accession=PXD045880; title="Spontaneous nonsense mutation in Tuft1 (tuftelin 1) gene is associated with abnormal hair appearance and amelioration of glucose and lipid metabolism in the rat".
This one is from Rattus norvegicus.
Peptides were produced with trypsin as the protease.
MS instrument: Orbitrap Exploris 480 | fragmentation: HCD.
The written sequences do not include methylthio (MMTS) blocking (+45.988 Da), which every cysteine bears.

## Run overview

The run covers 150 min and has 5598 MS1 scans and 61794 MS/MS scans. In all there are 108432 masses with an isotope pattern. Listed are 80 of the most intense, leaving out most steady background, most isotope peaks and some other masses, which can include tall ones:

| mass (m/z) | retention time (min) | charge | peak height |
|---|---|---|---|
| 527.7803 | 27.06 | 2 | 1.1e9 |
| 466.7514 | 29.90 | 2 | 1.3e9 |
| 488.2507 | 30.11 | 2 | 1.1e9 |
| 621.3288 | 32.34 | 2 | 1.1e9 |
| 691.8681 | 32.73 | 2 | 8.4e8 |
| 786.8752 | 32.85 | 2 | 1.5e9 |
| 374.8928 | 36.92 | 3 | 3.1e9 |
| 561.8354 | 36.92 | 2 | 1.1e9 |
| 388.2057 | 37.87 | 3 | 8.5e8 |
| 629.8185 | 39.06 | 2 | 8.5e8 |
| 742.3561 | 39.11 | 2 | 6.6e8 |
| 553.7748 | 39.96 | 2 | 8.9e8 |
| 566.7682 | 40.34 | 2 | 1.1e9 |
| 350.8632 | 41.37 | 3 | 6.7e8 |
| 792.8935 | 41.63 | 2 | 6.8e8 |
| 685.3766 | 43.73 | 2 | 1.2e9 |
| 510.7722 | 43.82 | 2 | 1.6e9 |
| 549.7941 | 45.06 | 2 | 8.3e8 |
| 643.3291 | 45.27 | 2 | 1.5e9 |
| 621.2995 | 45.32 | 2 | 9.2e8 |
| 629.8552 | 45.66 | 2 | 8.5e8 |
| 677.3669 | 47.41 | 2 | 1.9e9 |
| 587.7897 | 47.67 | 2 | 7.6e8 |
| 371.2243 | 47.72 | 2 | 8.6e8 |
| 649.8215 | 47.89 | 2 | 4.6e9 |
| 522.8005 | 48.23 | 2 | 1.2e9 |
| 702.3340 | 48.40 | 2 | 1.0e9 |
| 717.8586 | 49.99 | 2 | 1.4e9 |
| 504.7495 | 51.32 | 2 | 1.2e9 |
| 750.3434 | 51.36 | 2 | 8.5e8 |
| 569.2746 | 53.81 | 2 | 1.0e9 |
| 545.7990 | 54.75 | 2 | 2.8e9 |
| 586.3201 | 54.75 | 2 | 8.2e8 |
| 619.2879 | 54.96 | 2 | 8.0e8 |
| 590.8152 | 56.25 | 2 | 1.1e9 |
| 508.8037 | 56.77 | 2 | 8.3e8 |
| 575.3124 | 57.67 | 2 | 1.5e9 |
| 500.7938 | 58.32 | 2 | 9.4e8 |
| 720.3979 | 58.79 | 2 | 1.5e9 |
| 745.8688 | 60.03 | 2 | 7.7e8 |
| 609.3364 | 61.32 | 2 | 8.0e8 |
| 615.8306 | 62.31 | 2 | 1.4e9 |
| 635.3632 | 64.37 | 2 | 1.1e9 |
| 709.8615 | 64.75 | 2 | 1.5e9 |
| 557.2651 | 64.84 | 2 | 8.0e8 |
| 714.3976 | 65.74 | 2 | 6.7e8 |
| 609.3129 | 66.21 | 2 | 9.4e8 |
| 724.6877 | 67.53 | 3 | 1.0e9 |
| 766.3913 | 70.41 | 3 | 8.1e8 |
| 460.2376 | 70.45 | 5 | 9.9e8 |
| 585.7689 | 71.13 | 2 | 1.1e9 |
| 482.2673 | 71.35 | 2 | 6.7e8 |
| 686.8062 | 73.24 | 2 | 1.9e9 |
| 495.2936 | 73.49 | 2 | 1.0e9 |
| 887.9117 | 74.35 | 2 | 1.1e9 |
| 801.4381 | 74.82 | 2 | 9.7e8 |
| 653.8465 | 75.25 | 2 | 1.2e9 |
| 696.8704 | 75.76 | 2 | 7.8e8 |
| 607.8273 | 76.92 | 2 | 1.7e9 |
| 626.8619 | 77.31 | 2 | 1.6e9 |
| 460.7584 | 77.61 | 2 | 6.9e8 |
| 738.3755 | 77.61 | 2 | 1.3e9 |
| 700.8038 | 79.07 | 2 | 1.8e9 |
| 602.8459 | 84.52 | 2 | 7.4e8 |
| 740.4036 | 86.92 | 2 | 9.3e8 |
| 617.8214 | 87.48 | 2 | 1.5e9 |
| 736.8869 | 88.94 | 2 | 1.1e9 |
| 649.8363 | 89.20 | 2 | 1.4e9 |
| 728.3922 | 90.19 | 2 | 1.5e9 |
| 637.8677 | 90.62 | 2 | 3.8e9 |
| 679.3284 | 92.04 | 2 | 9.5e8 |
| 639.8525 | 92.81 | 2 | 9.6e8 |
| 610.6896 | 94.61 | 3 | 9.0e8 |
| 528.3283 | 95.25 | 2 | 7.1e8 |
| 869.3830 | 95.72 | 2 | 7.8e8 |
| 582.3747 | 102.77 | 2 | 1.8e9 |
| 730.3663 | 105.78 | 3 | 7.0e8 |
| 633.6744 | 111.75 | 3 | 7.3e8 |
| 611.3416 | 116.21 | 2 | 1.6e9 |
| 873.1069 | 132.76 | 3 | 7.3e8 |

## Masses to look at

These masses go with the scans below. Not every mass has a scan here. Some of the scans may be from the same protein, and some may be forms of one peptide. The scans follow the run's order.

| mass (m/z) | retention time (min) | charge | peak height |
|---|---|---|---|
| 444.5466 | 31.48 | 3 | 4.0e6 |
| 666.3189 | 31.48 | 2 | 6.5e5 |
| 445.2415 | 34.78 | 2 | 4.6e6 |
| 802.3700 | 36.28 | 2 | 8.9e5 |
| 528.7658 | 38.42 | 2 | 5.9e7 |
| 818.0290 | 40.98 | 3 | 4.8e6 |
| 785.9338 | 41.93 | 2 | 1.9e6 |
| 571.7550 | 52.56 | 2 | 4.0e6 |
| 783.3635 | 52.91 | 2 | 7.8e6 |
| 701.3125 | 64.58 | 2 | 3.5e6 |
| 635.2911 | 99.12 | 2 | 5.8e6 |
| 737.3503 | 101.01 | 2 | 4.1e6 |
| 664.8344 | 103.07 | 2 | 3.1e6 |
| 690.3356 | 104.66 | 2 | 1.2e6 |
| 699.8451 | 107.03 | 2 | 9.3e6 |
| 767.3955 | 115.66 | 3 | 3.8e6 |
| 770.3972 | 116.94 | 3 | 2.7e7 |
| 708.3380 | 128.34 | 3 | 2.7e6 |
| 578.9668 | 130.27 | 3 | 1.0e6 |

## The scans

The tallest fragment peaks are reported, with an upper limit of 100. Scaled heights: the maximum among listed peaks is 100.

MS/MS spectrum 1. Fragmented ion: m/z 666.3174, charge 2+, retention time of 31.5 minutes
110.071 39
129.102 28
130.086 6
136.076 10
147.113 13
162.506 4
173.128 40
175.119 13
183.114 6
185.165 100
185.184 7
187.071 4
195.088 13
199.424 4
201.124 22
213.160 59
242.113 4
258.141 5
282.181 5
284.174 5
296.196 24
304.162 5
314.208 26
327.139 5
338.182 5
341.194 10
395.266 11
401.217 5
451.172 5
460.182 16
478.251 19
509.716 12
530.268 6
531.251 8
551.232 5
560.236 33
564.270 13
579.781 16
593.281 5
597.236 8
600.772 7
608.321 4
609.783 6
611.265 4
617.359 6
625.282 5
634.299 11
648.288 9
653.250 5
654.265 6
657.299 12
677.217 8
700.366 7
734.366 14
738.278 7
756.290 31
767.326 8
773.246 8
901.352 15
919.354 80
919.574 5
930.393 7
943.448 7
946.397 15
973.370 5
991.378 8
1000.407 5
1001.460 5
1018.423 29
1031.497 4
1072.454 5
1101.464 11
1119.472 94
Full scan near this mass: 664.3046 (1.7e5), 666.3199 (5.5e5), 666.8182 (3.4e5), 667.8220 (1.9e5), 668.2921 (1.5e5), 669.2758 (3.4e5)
Best candidate: LVTVYCEHGHK
Est. probability: 99%
Lower-ranked matches: -
Marked peaks: a2 = 185.165, y9 = 1119.472, y7 = 919.354, b2 = 213.160, int(VT-CO) = 173.128, H immonium = 110.071, y9^2+ = 560.236, y6 = 756.290, y8 = 1018.423, y1-H2O = 129.102, b3 = 314.208, b3-H2O = 296.196, int(VT) = 201.124, y4 = 478.251, y7^2+ = 460.182, y7-H2O = 901.352, y1 = 147.113, int(HG) = 195.088, y8^2+ = 509.716, b4-H2O = 395.266, y9-H2O = 1101.464, y3 = 341.194, Y immonium = 136.076, y10-H2O^2+ = 600.772, y6-H2O = 738.278, int(VT-H2O) = 183.114, y1-NH3 = 130.086, y8-H2O = 1000.407, y2 = 284.174, y7-H2O^2+ = 451.172, y9-H2O^2+ = 551.232

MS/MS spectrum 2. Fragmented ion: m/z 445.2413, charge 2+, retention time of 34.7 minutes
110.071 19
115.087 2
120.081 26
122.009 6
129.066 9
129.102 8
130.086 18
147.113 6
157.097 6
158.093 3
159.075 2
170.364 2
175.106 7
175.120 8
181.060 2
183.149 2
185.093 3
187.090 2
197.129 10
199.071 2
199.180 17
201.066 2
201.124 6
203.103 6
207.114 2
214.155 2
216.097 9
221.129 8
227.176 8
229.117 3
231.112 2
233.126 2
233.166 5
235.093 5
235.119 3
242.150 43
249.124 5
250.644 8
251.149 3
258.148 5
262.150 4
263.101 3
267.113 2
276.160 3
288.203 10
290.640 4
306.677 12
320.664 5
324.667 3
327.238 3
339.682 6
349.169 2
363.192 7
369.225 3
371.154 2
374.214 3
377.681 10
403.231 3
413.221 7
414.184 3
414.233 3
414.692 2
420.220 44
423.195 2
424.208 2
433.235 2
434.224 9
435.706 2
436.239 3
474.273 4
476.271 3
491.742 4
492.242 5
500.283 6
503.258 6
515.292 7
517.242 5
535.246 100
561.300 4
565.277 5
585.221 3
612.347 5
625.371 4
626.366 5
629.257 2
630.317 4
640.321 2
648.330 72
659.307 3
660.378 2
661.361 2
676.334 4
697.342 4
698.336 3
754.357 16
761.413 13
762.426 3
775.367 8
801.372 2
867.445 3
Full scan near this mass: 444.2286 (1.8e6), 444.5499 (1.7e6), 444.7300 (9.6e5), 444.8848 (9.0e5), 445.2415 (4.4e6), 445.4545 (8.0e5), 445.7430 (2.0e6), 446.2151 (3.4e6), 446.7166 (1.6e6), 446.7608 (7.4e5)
Best candidate: GALLDGTSR
Est. probability: 99%
Lower-ranked matches: -
Marked peaks: y5 = 535.246, y6 = 648.330, y4 = 420.220, b3 = 242.150, int(LL-CO) = 199.180, y7 = 761.413, b2 = 129.066, y1 = 175.120, int(LL) = 227.176, int(LD-CO) = 201.124, y5-H2O = 517.242, b8-H2O = 697.342, y2 = 262.150, y6-H2O = 630.317, y1-NH3 = 158.093, p-H2O^2+ = 436.239, int(LD) = 229.117, y6^2+ = 324.667, int(GT) = 159.075, a3 = 214.155

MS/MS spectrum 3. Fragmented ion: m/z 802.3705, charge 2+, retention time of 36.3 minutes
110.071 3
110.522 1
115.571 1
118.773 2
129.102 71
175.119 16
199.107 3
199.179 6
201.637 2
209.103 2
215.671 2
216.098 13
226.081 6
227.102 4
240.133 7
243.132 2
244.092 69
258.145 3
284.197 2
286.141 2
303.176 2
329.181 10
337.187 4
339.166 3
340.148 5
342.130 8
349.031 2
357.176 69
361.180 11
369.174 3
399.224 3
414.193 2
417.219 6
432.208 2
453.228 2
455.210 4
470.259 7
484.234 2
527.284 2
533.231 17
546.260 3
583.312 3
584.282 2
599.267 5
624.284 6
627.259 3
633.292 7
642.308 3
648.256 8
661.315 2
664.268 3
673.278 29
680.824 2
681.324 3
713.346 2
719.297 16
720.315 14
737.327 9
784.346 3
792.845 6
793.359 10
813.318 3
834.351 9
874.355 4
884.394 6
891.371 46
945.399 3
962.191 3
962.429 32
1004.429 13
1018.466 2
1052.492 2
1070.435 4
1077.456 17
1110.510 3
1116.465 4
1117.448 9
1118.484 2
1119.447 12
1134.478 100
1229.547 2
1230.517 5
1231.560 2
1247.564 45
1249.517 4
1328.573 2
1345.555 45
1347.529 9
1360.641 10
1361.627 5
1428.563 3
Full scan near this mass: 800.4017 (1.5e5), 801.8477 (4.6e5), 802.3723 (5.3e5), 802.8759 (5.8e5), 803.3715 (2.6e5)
Best candidate: NELLGDAGNSSENQR
Est. probability: 99%
Lower-ranked matches: -
Marked peaks: y11 = 1134.478, b2 = 244.092, b3 = 357.176, y12 = 1247.564, y9 = 962.429, y10 = 1077.456, y1 = 175.119, a2 = 216.098, p-H2O^2+ = 793.359, y13 = 1360.641, a3 = 329.181, y11-NH3 = 1117.448, y5 = 633.292, b4 = 470.259, b2-H2O = 226.081, y12^2+ = 624.284, y3 = 417.219, b3-NH3 = 340.148, y12-NH3 = 1230.517, y8-NH3 = 874.355, y11-H2O = 1116.465, y13^2+ isotope = 681.324, b6 = 642.308, y4 = 546.260, int(LLGD) = 399.224, y9-NH3 = 945.399, b3-H2O = 339.166, b7 = 713.346, b5 = 527.284, int(EL) = 243.132, y12-H2O = 1229.547, y2 = 303.176, y13^2+ = 680.824, b4-NH3 = 453.228, int(LGD) = 286.141, int(LLG) = 284.197

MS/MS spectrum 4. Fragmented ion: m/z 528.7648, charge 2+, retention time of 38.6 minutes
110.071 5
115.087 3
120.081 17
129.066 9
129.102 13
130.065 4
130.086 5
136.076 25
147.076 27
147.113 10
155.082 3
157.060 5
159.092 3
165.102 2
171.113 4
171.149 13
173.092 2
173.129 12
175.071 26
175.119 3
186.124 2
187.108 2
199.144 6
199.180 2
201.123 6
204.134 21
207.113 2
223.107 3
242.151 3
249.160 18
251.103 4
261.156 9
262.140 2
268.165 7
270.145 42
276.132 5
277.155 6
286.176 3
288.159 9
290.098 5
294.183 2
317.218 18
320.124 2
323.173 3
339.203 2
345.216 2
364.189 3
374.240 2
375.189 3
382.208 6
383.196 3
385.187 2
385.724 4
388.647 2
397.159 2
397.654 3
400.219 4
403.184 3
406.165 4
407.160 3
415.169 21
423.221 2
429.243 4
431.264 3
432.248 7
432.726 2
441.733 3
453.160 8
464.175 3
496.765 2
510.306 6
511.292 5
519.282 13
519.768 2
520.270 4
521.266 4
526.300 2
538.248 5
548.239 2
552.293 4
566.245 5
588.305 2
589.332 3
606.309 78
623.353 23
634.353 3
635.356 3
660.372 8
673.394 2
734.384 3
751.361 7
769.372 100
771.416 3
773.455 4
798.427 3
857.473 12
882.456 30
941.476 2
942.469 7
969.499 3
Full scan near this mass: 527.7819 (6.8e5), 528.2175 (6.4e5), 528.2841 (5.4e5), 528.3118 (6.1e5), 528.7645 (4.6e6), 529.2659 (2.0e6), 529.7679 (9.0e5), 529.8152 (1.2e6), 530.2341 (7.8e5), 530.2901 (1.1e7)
Best candidate: SSLYSSDIGK
Est. probability: 99%
Lower-ranked matches: -
Marked peaks: y7 = 769.372, y6 = 606.309, b3-H2O = 270.145, y8 = 882.456, a2 = 147.076, b2 = 175.071, Y immonium = 136.076, y2 = 204.134, int(LY-CO) = 249.160, y3 = 317.218, y5 = 519.282, y1-H2O = 129.102, int(SL-CO) = 173.129, y1 = 147.113, b3 = 288.159, int(YSSD) = 453.160, y7-H2O = 751.361, y4 = 432.248, int(SL) = 201.123, int(LY) = 277.155, b5 = 538.248, int(SSD) = 290.098, b2-H2O = 157.060, y1-NH3 = 130.086, int(YS) = 251.103, int(IG) = 171.113, int(SSDI) = 403.184, y8^2+ = 441.733, int(SLY) = 364.189, int(YS-CO) = 223.107, y8-H2O^2+ = 432.726, y2-NH3 = 187.108, y7^2+ = 385.187, y2-H2O = 186.124

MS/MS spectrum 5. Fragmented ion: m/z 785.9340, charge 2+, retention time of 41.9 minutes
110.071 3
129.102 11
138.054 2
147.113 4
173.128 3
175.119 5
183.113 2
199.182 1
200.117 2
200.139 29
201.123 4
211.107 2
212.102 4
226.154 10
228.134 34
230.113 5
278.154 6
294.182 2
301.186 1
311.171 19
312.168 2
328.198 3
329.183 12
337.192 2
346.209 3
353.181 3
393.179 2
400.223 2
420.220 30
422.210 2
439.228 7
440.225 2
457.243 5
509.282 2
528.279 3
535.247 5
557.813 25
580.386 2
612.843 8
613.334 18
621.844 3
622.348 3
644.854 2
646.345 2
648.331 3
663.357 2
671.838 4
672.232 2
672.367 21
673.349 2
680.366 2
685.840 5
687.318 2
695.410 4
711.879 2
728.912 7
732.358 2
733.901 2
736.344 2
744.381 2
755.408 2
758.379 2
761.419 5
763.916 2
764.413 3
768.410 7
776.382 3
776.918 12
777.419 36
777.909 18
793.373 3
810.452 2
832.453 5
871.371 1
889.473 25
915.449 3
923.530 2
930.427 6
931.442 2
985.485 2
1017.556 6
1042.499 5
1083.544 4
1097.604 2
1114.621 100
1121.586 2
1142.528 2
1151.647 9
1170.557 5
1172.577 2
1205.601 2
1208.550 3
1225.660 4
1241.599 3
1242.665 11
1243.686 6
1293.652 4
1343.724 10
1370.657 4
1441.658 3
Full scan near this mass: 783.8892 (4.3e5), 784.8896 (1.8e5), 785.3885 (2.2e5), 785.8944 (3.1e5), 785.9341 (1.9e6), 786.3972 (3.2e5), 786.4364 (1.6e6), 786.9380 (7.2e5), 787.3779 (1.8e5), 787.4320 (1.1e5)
Compared with scan 2, this peptide measures about 681.39 Da heavier. Shared peaks include scan 2's y1, y4, y5, y6 and y7. Shifted by that mass: scan 2's b2 to 810.452 (b8 here), b3 to 923.530 (b9 here).
Best candidate: NLTQPKGALLDGTSR
Est. probability: 99%
Lower-ranked matches: -
Marked peaks: y11 = 1114.621, p-NH3^2+ = 777.419, b2 = 228.134, y4 = 420.220, a2 = 200.139, y9 = 889.473, y11^2+ = 557.813, y13^2+ = 672.367, b3-H2O = 311.171, y12-NH3^2+ = 613.334, p-H2O^2+ = 776.918, b3 = 329.183, y12 = 1242.665, y13 = 1343.724, int(PK) = 226.154, b11 = 1151.647, y12-H2O^2+ = 612.843, b4-H2O = 439.228, y14^2+ = 728.912, y10 = 1017.556, b4 = 457.243, y1 = 175.119, y7 = 761.419, y5 = 535.247, y8 = 832.453, int(TQ) = 230.113, y12-NH3 = 1225.660, int(TQ-H2O) = 212.102, y6 = 648.331, y12^2+ isotope = 622.348, y12^2+ = 621.844, y13-H2O^2+ = 663.357, b9 = 923.530, b13-H2O^2+ = 646.345, y11-NH3 = 1097.604, y7-NH3 = 744.381, b2-NH3 = 211.107, y10^2+ = 509.282, b8 = 810.452, a3 = 301.186

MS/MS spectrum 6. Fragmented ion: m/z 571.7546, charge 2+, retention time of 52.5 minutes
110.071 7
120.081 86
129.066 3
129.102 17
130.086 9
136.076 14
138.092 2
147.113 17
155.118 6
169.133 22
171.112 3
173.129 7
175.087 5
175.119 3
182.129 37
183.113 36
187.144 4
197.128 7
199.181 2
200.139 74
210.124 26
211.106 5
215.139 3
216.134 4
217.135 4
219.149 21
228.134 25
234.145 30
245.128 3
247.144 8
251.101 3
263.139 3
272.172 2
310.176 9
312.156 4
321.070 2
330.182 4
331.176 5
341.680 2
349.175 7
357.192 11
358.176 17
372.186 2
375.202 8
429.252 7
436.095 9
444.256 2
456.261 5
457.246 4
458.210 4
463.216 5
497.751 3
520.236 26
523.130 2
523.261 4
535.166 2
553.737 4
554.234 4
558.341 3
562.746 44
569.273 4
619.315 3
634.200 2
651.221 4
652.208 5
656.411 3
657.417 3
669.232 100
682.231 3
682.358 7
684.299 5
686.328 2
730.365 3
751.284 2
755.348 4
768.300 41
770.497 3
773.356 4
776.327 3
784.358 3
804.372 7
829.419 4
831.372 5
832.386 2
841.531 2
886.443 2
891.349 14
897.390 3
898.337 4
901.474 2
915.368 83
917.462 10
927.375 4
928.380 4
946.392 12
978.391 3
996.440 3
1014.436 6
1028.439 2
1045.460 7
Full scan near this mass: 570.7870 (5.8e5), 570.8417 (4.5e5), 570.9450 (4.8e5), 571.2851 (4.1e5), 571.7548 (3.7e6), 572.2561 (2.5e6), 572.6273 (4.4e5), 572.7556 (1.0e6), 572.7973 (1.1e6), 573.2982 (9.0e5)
Best candidate: QVFVCGNDSK
Est. probability: 99%
Lower-ranked matches: -
Marked peaks: y6 = 669.232, F immonium = 120.081, y8 = 915.368, a2 = 200.139, p-H2O^2+ = 562.746, y7 = 768.300, y2 = 234.145, y5 = 520.236, b2-H2O = 210.124, b2 = 228.134, int(VF-CO) = 219.149, b3-NH3 = 358.176, y1-H2O = 129.102, y1 = 147.113, b8-H2O = 891.349, b3-H2O = 357.192, int(CGND) = 436.095, y1-NH3 = 130.086, int(VF) = 247.144, b3 = 375.202, y3 = 349.175, y9 = 1014.436, y6-NH3 = 652.208, b4-H2O = 456.261, y4 = 463.216, b2-NH3 = 211.106, y6-H2O = 651.221, y8-NH3 = 898.337, b4-NH3 = 457.246, y2-H2O = 216.134, b7-H2O = 776.327, int(CGN) = 321.070
Further peaks fit a co-eluting peptide: HQGSLYSLFPDHSVK/3 at m/z 572.29, with b5 = 523.261, b6 = 686.328, b7 = 773.356, y7 = 829.419, b8 = 886.443

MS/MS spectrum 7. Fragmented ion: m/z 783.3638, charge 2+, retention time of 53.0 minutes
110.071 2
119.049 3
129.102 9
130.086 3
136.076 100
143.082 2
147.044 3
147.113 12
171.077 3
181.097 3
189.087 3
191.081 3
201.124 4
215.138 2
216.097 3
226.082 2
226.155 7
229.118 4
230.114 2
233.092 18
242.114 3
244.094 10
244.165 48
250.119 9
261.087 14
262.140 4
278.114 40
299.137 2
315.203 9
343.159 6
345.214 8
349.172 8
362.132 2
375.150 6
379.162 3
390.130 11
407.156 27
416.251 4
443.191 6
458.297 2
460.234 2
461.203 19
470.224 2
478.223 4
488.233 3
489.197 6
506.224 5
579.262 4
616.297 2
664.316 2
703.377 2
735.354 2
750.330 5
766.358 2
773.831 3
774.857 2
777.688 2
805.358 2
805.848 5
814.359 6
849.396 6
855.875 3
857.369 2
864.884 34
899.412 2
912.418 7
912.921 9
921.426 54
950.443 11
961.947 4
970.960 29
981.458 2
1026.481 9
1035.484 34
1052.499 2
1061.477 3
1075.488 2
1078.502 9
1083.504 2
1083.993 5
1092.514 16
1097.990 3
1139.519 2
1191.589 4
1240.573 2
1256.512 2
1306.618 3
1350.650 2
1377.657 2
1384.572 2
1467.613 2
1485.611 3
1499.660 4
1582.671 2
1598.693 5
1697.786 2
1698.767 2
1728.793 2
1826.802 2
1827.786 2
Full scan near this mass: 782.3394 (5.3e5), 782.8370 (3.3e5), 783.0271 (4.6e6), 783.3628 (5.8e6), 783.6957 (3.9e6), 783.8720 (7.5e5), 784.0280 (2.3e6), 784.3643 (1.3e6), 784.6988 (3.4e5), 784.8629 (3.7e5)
Best candidate: TSADLQTNACVTPAK
Est. probability: 70%
Lower-ranked matches: TSADLQTNACVTAPK, 15%
Marked peaks (top candidate): y1 = 147.113, y9 = 950.443, y10 = 1078.502, y3 = 315.203, y1-H2O = 129.102, b8-NH3 = 814.359, b4 = 375.150, y8 = 849.396, y4 = 416.251, y2-NH3 = 201.124, y11 = 1191.589, y1-NH3 = 130.086, b3-H2O = 242.114, y12 = 1306.618, y10-NH3 = 1061.477, b2-H2O = 171.077, b5 = 488.233, b2 = 189.087, y6 = 664.316, b5-H2O = 470.224, p-NH3^2+ = 774.857, y13 = 1377.657, y7 = 735.354, b6 = 616.297

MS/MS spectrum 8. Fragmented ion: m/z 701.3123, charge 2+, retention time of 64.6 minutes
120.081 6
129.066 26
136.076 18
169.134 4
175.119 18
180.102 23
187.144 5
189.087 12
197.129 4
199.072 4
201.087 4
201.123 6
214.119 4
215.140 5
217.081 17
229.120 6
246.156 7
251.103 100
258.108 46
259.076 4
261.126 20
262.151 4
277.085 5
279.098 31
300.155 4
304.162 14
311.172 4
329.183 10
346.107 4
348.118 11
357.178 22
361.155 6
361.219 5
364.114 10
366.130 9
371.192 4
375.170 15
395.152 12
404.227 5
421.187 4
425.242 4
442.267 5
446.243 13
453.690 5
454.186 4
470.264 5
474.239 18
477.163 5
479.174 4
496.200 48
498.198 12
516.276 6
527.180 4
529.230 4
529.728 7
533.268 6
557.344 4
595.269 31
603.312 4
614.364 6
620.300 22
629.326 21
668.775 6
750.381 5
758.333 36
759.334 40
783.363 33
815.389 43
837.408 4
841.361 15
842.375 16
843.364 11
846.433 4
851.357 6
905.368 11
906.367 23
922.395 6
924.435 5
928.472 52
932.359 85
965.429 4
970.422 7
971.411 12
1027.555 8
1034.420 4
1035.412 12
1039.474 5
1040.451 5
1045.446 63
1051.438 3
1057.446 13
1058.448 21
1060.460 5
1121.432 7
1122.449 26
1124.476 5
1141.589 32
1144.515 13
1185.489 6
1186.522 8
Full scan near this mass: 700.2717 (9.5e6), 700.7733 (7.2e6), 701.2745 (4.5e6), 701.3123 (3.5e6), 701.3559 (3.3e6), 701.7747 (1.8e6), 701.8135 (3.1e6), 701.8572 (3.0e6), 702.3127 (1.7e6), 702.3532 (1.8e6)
Best candidate: GAEVLCYSEAASR
Est. probability: 99%
Lower-ranked matches: -
Marked peaks: y8 = 932.359, y9 = 1045.446, b3 = 258.108, y7 = 783.363, b2 = 129.066, b4 = 357.178, y6 = 620.300, Y immonium = 136.076, y1 = 175.119, y10 = 1144.515, a4 = 329.183, y5 = 533.268, a5 = 442.267, y4 = 404.227, b5 = 470.264, y2 = 262.151, int(AEV) = 300.155
Further peaks fit a co-eluting peptide: DYSEM(ox)YVTCAR/2 at m/z 700.27, with y2 = 246.156, b2 = 279.098, b3 = 366.130, y3 = 395.152, y4 = 496.200, y5 = 595.269, y6 = 758.333, y7 = 905.368

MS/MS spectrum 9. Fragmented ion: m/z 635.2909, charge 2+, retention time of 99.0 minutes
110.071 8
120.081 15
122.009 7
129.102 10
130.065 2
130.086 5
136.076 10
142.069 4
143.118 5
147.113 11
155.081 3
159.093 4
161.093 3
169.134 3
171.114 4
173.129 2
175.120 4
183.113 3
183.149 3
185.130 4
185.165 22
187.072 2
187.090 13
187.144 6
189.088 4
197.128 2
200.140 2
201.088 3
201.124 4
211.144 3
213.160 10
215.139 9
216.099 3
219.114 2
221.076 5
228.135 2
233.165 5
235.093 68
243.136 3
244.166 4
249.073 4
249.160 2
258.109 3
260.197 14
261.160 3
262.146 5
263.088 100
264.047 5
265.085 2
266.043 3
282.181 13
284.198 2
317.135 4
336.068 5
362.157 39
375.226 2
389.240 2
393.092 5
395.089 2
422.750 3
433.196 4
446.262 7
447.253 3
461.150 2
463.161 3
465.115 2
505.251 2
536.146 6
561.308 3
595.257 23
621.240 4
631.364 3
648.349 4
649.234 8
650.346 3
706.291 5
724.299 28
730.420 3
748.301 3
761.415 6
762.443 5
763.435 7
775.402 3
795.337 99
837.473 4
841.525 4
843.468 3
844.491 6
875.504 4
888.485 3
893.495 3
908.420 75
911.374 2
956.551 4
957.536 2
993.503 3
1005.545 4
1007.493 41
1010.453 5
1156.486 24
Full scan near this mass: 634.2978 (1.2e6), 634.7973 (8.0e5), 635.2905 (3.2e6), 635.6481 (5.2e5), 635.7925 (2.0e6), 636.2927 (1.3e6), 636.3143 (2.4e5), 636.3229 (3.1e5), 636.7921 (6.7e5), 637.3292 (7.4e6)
Best candidate: LCVIAECGELK
Est. probability: 99%
Lower-ranked matches: -
Marked peaks: b2 = 263.088, y7 = 795.337, y8 = 908.420, a2 = 235.093, y9 = 1007.493, b3 = 362.157, y6 = 724.299, y10 = 1156.486, y5 = 595.257, int(VI-CO) = 185.165, y2 = 260.197, y1 = 147.113, y1-H2O = 129.102, int(VI) = 213.160, int(EL-CO) = 215.139, y4 = 446.262, y1-NH3 = 130.086, int(ECG) = 336.068, int(CV-CO) = 221.076, y6-H2O = 706.291, int(CV) = 249.073, int(CVIA) = 433.196, int(IA) = 185.130, int(AE) = 201.088, int(EL) = 243.136, int(VIA) = 284.198, int(GE) = 187.072, y3 = 389.240

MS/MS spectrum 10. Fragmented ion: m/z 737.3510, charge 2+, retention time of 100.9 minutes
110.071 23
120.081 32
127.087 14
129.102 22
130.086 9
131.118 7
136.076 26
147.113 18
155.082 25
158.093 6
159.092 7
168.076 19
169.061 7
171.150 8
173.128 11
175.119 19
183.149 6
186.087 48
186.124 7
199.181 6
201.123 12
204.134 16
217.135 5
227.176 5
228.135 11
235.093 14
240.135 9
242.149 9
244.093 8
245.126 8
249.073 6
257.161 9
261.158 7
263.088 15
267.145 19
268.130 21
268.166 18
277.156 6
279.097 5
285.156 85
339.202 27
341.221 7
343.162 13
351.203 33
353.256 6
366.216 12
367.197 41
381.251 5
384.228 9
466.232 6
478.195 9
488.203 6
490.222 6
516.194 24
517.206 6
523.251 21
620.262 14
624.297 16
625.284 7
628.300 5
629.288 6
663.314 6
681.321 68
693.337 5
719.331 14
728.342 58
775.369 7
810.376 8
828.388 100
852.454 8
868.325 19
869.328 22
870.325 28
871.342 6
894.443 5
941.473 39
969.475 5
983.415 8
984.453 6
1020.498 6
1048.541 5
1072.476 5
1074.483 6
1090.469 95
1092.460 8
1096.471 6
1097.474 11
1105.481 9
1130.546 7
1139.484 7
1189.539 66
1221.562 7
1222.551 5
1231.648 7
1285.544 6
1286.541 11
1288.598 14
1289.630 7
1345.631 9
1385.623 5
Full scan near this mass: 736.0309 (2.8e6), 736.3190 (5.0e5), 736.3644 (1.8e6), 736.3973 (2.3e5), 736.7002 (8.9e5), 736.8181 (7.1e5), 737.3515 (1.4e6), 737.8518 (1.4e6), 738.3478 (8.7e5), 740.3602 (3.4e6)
Best candidate: QGVVCIFGTGDFGK
Est. probability: 99%
Lower-ranked matches: -
Marked peaks: y8 = 828.388, y10 = 1090.469, b3 = 285.156, y7 = 681.321, y11 = 1189.539, p-H2O^2+ = 728.342, b2 = 186.087, b4-NH3 = 367.197, y9 = 941.473, y3 = 351.203, F immonium = 120.081, b5-NH3 = 516.194, y1-H2O = 129.102, b3-NH3 = 268.130, y5 = 523.251, b3-H2O = 267.145, b2-H2O = 168.076, y1 = 147.113, y2 = 204.134, y6 = 624.297, int(CI) = 263.088, int(CI-CO) = 235.093, y12 = 1288.598, b4-H2O = 366.216, a3 = 257.161, b11-H2O = 1105.481, y13 = 1345.631, y1-NH3 = 130.086, b4 = 384.228, y8-H2O = 810.376, y2-H2O = 186.124, int(IF) = 261.158, b7-H2O = 775.369, b2-NH3 = 169.061, a2 = 158.093, int(VC) = 249.073, y7-H2O = 663.314, y4 = 466.232, b6-H2O = 628.300

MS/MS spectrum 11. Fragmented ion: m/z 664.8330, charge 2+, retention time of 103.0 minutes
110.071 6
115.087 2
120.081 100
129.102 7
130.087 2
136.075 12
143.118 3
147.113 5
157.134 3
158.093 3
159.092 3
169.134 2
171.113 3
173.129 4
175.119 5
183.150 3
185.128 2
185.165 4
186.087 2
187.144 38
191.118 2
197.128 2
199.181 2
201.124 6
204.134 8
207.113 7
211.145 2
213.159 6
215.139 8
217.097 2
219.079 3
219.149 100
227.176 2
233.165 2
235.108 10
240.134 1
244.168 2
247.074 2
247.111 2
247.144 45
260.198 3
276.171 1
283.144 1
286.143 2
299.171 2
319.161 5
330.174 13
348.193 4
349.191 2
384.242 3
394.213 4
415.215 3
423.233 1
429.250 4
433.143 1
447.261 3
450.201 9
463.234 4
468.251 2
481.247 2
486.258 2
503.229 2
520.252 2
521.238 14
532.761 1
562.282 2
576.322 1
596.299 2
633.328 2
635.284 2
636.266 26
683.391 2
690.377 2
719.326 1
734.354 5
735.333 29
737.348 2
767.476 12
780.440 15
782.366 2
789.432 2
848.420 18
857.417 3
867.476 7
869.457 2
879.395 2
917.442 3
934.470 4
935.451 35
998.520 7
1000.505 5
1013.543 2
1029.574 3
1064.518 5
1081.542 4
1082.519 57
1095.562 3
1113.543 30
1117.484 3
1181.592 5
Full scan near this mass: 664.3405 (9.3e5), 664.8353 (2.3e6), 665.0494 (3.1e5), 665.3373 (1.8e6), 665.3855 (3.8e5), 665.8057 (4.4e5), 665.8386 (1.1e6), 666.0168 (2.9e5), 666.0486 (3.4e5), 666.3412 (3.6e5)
Best candidate: TLEHLQSGQMGK
Est. probability: 95%
Lower-ranked matches: -
Marked peaks: a2 = 187.144, y7 = 735.333, y8 = 848.420, b2 = 215.139, y2 = 204.134, y1-H2O = 129.102, H immonium = 110.071, y1 = 147.113, y4 = 463.234, y5 = 520.252, b2-H2O = 197.128, b4 = 481.247, y1-NH3 = 130.087, y5-NH3 = 503.229, b5-H2O = 576.322

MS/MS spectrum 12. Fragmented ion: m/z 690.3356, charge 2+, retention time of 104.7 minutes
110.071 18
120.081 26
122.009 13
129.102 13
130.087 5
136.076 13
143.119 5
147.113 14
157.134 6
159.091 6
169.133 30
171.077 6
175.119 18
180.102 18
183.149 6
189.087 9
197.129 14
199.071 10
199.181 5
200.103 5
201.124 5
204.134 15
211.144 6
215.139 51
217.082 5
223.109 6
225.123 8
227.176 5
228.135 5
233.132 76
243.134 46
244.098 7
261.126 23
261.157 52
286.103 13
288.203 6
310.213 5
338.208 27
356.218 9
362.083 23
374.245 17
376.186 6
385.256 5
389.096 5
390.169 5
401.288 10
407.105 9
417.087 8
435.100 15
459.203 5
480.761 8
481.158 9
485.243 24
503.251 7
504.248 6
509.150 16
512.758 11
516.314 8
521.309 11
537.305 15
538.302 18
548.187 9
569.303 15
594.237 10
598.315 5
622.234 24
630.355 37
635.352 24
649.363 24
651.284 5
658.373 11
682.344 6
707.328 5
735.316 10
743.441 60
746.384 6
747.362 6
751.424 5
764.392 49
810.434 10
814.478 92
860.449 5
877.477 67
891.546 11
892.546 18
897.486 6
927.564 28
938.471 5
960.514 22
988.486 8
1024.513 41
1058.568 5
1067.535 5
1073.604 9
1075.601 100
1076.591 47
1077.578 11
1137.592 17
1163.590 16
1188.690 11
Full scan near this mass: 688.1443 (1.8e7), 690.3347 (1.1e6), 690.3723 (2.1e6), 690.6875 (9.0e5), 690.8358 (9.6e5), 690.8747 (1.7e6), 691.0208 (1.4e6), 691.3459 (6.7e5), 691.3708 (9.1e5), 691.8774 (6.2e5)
Best candidate: ESSCLALNDLLR
Est. probability: 99%
Lower-ranked matches: -
Marked peaks: y7 = 814.478, y6 = 743.441, y5 = 630.355, y8 = 927.564, y1 = 175.119, y10 = 1163.590, b4-H2O = 435.100, b3-H2O = 286.103, b2-H2O = 199.071, y3 = 401.288, a2 = 189.087, b5-H2O = 548.187, y4 = 516.314, y2 = 288.203, b2 = 217.082
Further peaks fit a co-eluting peptide: M(ox)IPCDFLIPVQTQHPIR/3 at m/z 690.69, with b2 = 261.126, y3 = 385.256, y6 = 751.424, y9 = 1075.601, y10 = 1188.690

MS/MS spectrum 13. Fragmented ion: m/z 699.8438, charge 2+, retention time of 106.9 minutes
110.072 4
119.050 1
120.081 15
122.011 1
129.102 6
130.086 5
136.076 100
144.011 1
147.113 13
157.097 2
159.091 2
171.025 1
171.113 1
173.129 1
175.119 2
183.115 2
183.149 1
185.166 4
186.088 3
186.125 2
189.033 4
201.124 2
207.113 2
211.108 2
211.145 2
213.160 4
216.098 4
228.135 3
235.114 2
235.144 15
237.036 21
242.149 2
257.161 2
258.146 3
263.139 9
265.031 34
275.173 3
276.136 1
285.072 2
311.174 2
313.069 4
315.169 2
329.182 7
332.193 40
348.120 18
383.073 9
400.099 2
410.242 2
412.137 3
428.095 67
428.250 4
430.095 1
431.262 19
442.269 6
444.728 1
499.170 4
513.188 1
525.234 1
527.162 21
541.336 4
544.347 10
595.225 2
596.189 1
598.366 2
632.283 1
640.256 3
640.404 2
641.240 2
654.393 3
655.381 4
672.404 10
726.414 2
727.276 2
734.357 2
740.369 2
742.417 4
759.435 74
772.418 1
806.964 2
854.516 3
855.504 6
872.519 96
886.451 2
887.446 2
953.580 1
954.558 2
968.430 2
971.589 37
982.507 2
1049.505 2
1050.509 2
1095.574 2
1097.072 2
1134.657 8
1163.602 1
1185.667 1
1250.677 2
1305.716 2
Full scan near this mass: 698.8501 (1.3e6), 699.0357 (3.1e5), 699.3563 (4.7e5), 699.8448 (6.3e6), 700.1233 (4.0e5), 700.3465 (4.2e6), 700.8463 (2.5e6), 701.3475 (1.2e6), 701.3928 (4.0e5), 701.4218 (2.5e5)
Best candidate: DCYVLSQLVGQK
Est. probability: 99%
Lower-ranked matches: -
Marked peaks: Y immonium = 136.076, y8 = 872.519, y7 = 759.435, b3 = 428.095, y3 = 332.193, y9 = 971.589, b2 = 265.031, b4 = 527.162, a2 = 237.036, y4 = 431.262, int(YV-CO) = 235.144, y1 = 147.113, y5 = 544.347, y6 = 672.404, int(YV) = 263.139, y10 = 1134.657, int(LSQ) = 329.182, int(LSQL) = 442.269, y1-H2O = 129.102, y1-NH3 = 130.086, y6-NH3 = 655.381, int(VL) = 213.160, int(VL-CO) = 185.166, a4 = 499.170, int(CY) = 313.069, y8-NH3^2+ = 428.250, int(SQ) = 216.098, y2-NH3 = 258.146, y2 = 275.173, y8-H2O = 854.516, int(GQ) = 186.088, int(CYV) = 412.137, b8 = 968.430, int(LSQ-H2O) = 311.174, int(LS) = 201.124, b6 = 727.276, y9-NH3 = 954.558, int(QL) = 242.149, y3-NH3 = 315.169, a3 = 400.099, int(LS-H2O) = 183.115, y2-H2O = 257.161, int(VG) = 157.097, int(CY-CO) = 285.072, y9-H2O = 953.580, int(LS-CO) = 173.129

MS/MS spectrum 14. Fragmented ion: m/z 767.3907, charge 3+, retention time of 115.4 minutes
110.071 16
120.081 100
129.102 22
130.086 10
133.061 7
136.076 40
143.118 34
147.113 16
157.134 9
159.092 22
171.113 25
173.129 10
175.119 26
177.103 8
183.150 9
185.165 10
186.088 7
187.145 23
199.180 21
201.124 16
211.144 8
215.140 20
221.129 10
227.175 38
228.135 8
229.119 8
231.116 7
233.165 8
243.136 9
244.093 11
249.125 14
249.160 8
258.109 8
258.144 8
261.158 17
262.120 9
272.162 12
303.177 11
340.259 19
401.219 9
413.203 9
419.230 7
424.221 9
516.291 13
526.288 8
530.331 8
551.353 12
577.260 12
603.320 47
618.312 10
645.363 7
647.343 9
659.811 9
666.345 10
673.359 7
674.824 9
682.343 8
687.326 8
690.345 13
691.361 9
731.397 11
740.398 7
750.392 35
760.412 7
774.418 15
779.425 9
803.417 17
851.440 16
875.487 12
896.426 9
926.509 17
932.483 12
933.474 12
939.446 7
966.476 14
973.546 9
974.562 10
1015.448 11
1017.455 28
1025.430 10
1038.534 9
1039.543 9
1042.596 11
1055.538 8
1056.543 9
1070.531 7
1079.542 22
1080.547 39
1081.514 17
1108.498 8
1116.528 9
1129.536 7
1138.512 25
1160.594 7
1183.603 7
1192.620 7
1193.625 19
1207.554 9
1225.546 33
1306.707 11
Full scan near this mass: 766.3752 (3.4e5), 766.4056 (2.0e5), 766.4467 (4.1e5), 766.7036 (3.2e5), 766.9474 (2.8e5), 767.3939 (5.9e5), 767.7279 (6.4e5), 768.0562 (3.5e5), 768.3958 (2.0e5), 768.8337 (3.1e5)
Best candidate: AVTFIDLTTLSGDDTFSNVQR
Est. probability: 99%
Lower-ranked matches: -
Marked peaks: F immonium = 120.081, y5 = 603.320, y6 = 750.392, a2 = 143.118, y11 = 1225.546, y1 = 175.119, b2 = 171.113, y10 = 1138.512, y7 = 851.440, y8 = 966.476, y4 = 516.291, b3 = 272.162, y2 = 303.177, b6 = 647.343, y11-H2O = 1207.554, b4-H2O = 401.219, int(LSG) = 258.144, b4 = 419.230

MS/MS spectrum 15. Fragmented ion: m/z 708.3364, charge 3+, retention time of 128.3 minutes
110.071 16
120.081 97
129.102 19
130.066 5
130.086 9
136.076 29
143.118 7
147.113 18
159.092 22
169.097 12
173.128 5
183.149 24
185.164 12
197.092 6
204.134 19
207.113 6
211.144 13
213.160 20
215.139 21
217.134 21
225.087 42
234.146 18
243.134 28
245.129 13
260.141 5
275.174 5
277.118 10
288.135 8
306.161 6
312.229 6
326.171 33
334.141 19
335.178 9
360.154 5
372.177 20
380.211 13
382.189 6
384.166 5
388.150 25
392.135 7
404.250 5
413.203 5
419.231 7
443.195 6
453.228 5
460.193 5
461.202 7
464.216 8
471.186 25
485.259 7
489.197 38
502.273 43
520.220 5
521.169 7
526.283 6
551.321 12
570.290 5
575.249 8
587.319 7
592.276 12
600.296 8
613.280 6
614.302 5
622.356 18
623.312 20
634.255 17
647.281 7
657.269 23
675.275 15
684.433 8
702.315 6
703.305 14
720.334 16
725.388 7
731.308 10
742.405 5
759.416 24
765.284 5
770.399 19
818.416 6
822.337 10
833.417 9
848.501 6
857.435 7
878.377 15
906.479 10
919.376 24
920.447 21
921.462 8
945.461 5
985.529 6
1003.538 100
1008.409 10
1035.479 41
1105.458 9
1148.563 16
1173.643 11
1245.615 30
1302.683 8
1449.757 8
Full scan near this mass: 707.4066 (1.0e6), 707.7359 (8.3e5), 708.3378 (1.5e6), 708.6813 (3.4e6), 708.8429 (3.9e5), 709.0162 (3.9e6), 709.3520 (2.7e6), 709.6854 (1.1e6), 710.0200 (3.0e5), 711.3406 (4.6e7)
Best candidate: LEELCPFPLDSLQQEMGK
Est. probability: 99%
Lower-ranked matches: -
Marked peaks: F immonium = 120.081, y9 = 1035.479, int(PLD) = 326.171, y11 = 1245.615, b2 = 243.134, a2 = 215.139, y8 = 920.447, y11^2+ = 623.312, b3 = 372.177, y1-H2O = 129.102, y2 = 204.134, y1 = 147.113, b5 = 634.255, y10 = 1148.563, y6 = 720.334, b7 = 878.377, y6-NH3 = 703.305, y5 = 592.276, b6 = 731.308, y3 = 335.178, y7 = 833.417, y1-NH3 = 130.086, y5-NH3 = 575.249, y4 = 464.216, b4 = 485.259, int(PLDSL) = 526.283, int(PLDS) = 413.203, y11-H2O^2+ = 614.302, int(PFPLD) = 570.290

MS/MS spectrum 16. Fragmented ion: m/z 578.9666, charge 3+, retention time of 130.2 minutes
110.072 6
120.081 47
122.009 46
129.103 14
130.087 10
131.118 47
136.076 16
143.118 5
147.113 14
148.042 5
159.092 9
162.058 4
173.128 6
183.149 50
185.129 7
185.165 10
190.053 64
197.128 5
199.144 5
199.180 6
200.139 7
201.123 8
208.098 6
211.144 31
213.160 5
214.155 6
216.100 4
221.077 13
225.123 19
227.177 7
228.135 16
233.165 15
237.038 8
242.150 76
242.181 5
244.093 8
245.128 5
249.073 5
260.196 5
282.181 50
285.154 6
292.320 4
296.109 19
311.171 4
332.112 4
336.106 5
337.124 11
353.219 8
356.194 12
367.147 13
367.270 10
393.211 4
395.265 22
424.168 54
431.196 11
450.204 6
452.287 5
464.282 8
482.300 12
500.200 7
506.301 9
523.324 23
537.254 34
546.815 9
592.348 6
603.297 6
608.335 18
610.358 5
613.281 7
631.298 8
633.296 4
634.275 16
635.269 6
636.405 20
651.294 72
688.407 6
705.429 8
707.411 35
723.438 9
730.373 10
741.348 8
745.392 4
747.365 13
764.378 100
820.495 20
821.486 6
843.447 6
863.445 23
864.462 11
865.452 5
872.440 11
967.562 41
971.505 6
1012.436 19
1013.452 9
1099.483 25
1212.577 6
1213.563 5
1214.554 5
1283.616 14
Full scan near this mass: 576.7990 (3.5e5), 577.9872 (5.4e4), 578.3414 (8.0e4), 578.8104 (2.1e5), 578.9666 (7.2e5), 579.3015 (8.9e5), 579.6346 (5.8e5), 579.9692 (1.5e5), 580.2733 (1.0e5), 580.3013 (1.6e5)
Best candidate: LQPIALSCVLNIGACK
Est. probability: 99%
Lower-ranked matches: -
Marked peaks: y7 = 764.378, b2 = 242.150, y6 = 651.294, y4 = 424.168, int(PI-CO) = 183.149, int(PIA) = 282.181, y5 = 537.254, int(PI) = 211.144, y10 = 1099.483, b5 = 523.324, y8 = 863.445, int(PIAL) = 395.265, b6 = 636.405, y9 = 1012.436, y2 = 296.109, b2-NH3 = 225.123, int(LN) = 228.135, y6-NH3 = 634.275, y1-H2O = 129.103, y1 = 147.113, y3 = 367.147, y14^2+ = 747.365, int(CV-CO) = 221.077, int(NIGA) = 356.194, int(PIALS) = 482.300, b8 = 872.440, int(VL-CO) = 185.165, y1-NH3 = 130.087, b7 = 723.438, b5-NH3 = 506.301, b7-H2O = 705.429, int(LS) = 201.123, int(PIALSC) = 631.298, int(SC) = 237.038, int(LN-CO) = 200.139, int(IA) = 185.129, int(LS-CO) = 173.128, b9 = 971.505, y11 = 1212.577, a2 = 214.155, int(NIG) = 285.154, int(SCV) = 336.106, int(VL) = 213.160, int(CV) = 249.073, b4 = 452.287, y12-H2O^2+ = 633.296

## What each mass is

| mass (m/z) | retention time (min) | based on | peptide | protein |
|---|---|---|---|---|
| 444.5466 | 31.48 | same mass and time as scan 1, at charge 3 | LVTVYCEHGHK | Dhtkd1 |
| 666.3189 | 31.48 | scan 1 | LVTVYCEHGHK | Dhtkd1 |
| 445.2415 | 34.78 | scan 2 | GALLDGTSR | Adh1 |
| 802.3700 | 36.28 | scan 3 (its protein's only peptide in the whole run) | NELLGDAGNSSENQR | Vti1a (or a close relative) (rests on one peptide) |
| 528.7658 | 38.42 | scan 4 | SSLYSSDIGK | Dhtkd1 |
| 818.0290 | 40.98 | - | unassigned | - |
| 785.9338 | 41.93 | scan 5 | NLTQPKGALLDGTSR | Adh1 |
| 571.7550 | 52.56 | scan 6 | QVFVCGNDSK | Steap4 |
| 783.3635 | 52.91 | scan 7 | TSADLQTNACVTPAK (uncertain) | As3mt, if the peptide is right |
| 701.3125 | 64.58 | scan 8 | GAEVLCYSEAASR | Steap4 |
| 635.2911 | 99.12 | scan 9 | LCVIAECGELK | Ppid |
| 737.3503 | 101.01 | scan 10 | QGVVCIFGTGDFGK | Steap4 |
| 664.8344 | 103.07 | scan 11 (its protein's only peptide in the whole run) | TLEHLQSGQMGK | Ccdc163 (rests on one peptide) |
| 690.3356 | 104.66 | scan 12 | ESSCLALNDLLR | Ecpas |
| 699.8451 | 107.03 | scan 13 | DCYVLSQLVGQK | As3mt |
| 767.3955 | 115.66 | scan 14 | AVTFIDLTTLSGDDTFSNVQR | Dera |
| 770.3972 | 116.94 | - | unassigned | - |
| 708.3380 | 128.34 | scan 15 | LEELCPFPLDSLQQEMGK | Dhtkd1 |
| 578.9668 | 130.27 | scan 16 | LQPIALSCVLNIGACK | Ppid |

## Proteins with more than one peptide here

- Scans 1, 4 and 15: 3 peptides of 2-oxoadipate dehydrogenase complex component E1 (Dhtkd1, Q4KLP0). These scans cover residues 59-69, 379-388 and 835-852 of its 920 residues.
- Scans 2 and 5: 2 peptides of Alcohol dehydrogenase 1 (Adh1, P06757). These scans cover residues 117-131 of its 376 residues.
- Scans 6, 8 and 10: 3 peptides of Metalloreductase STEAP4 (Steap4, Q4V8K1). These scans cover residues 19-32, 61-73 and 152-161 of its 470 residues.
- Scans 9 and 16: 2 peptides of Peptidyl-prolyl cis-trans isomerase D (Ppid, Q6DGG0). These scans cover residues 175-185 and 268-283 of its 370 residues.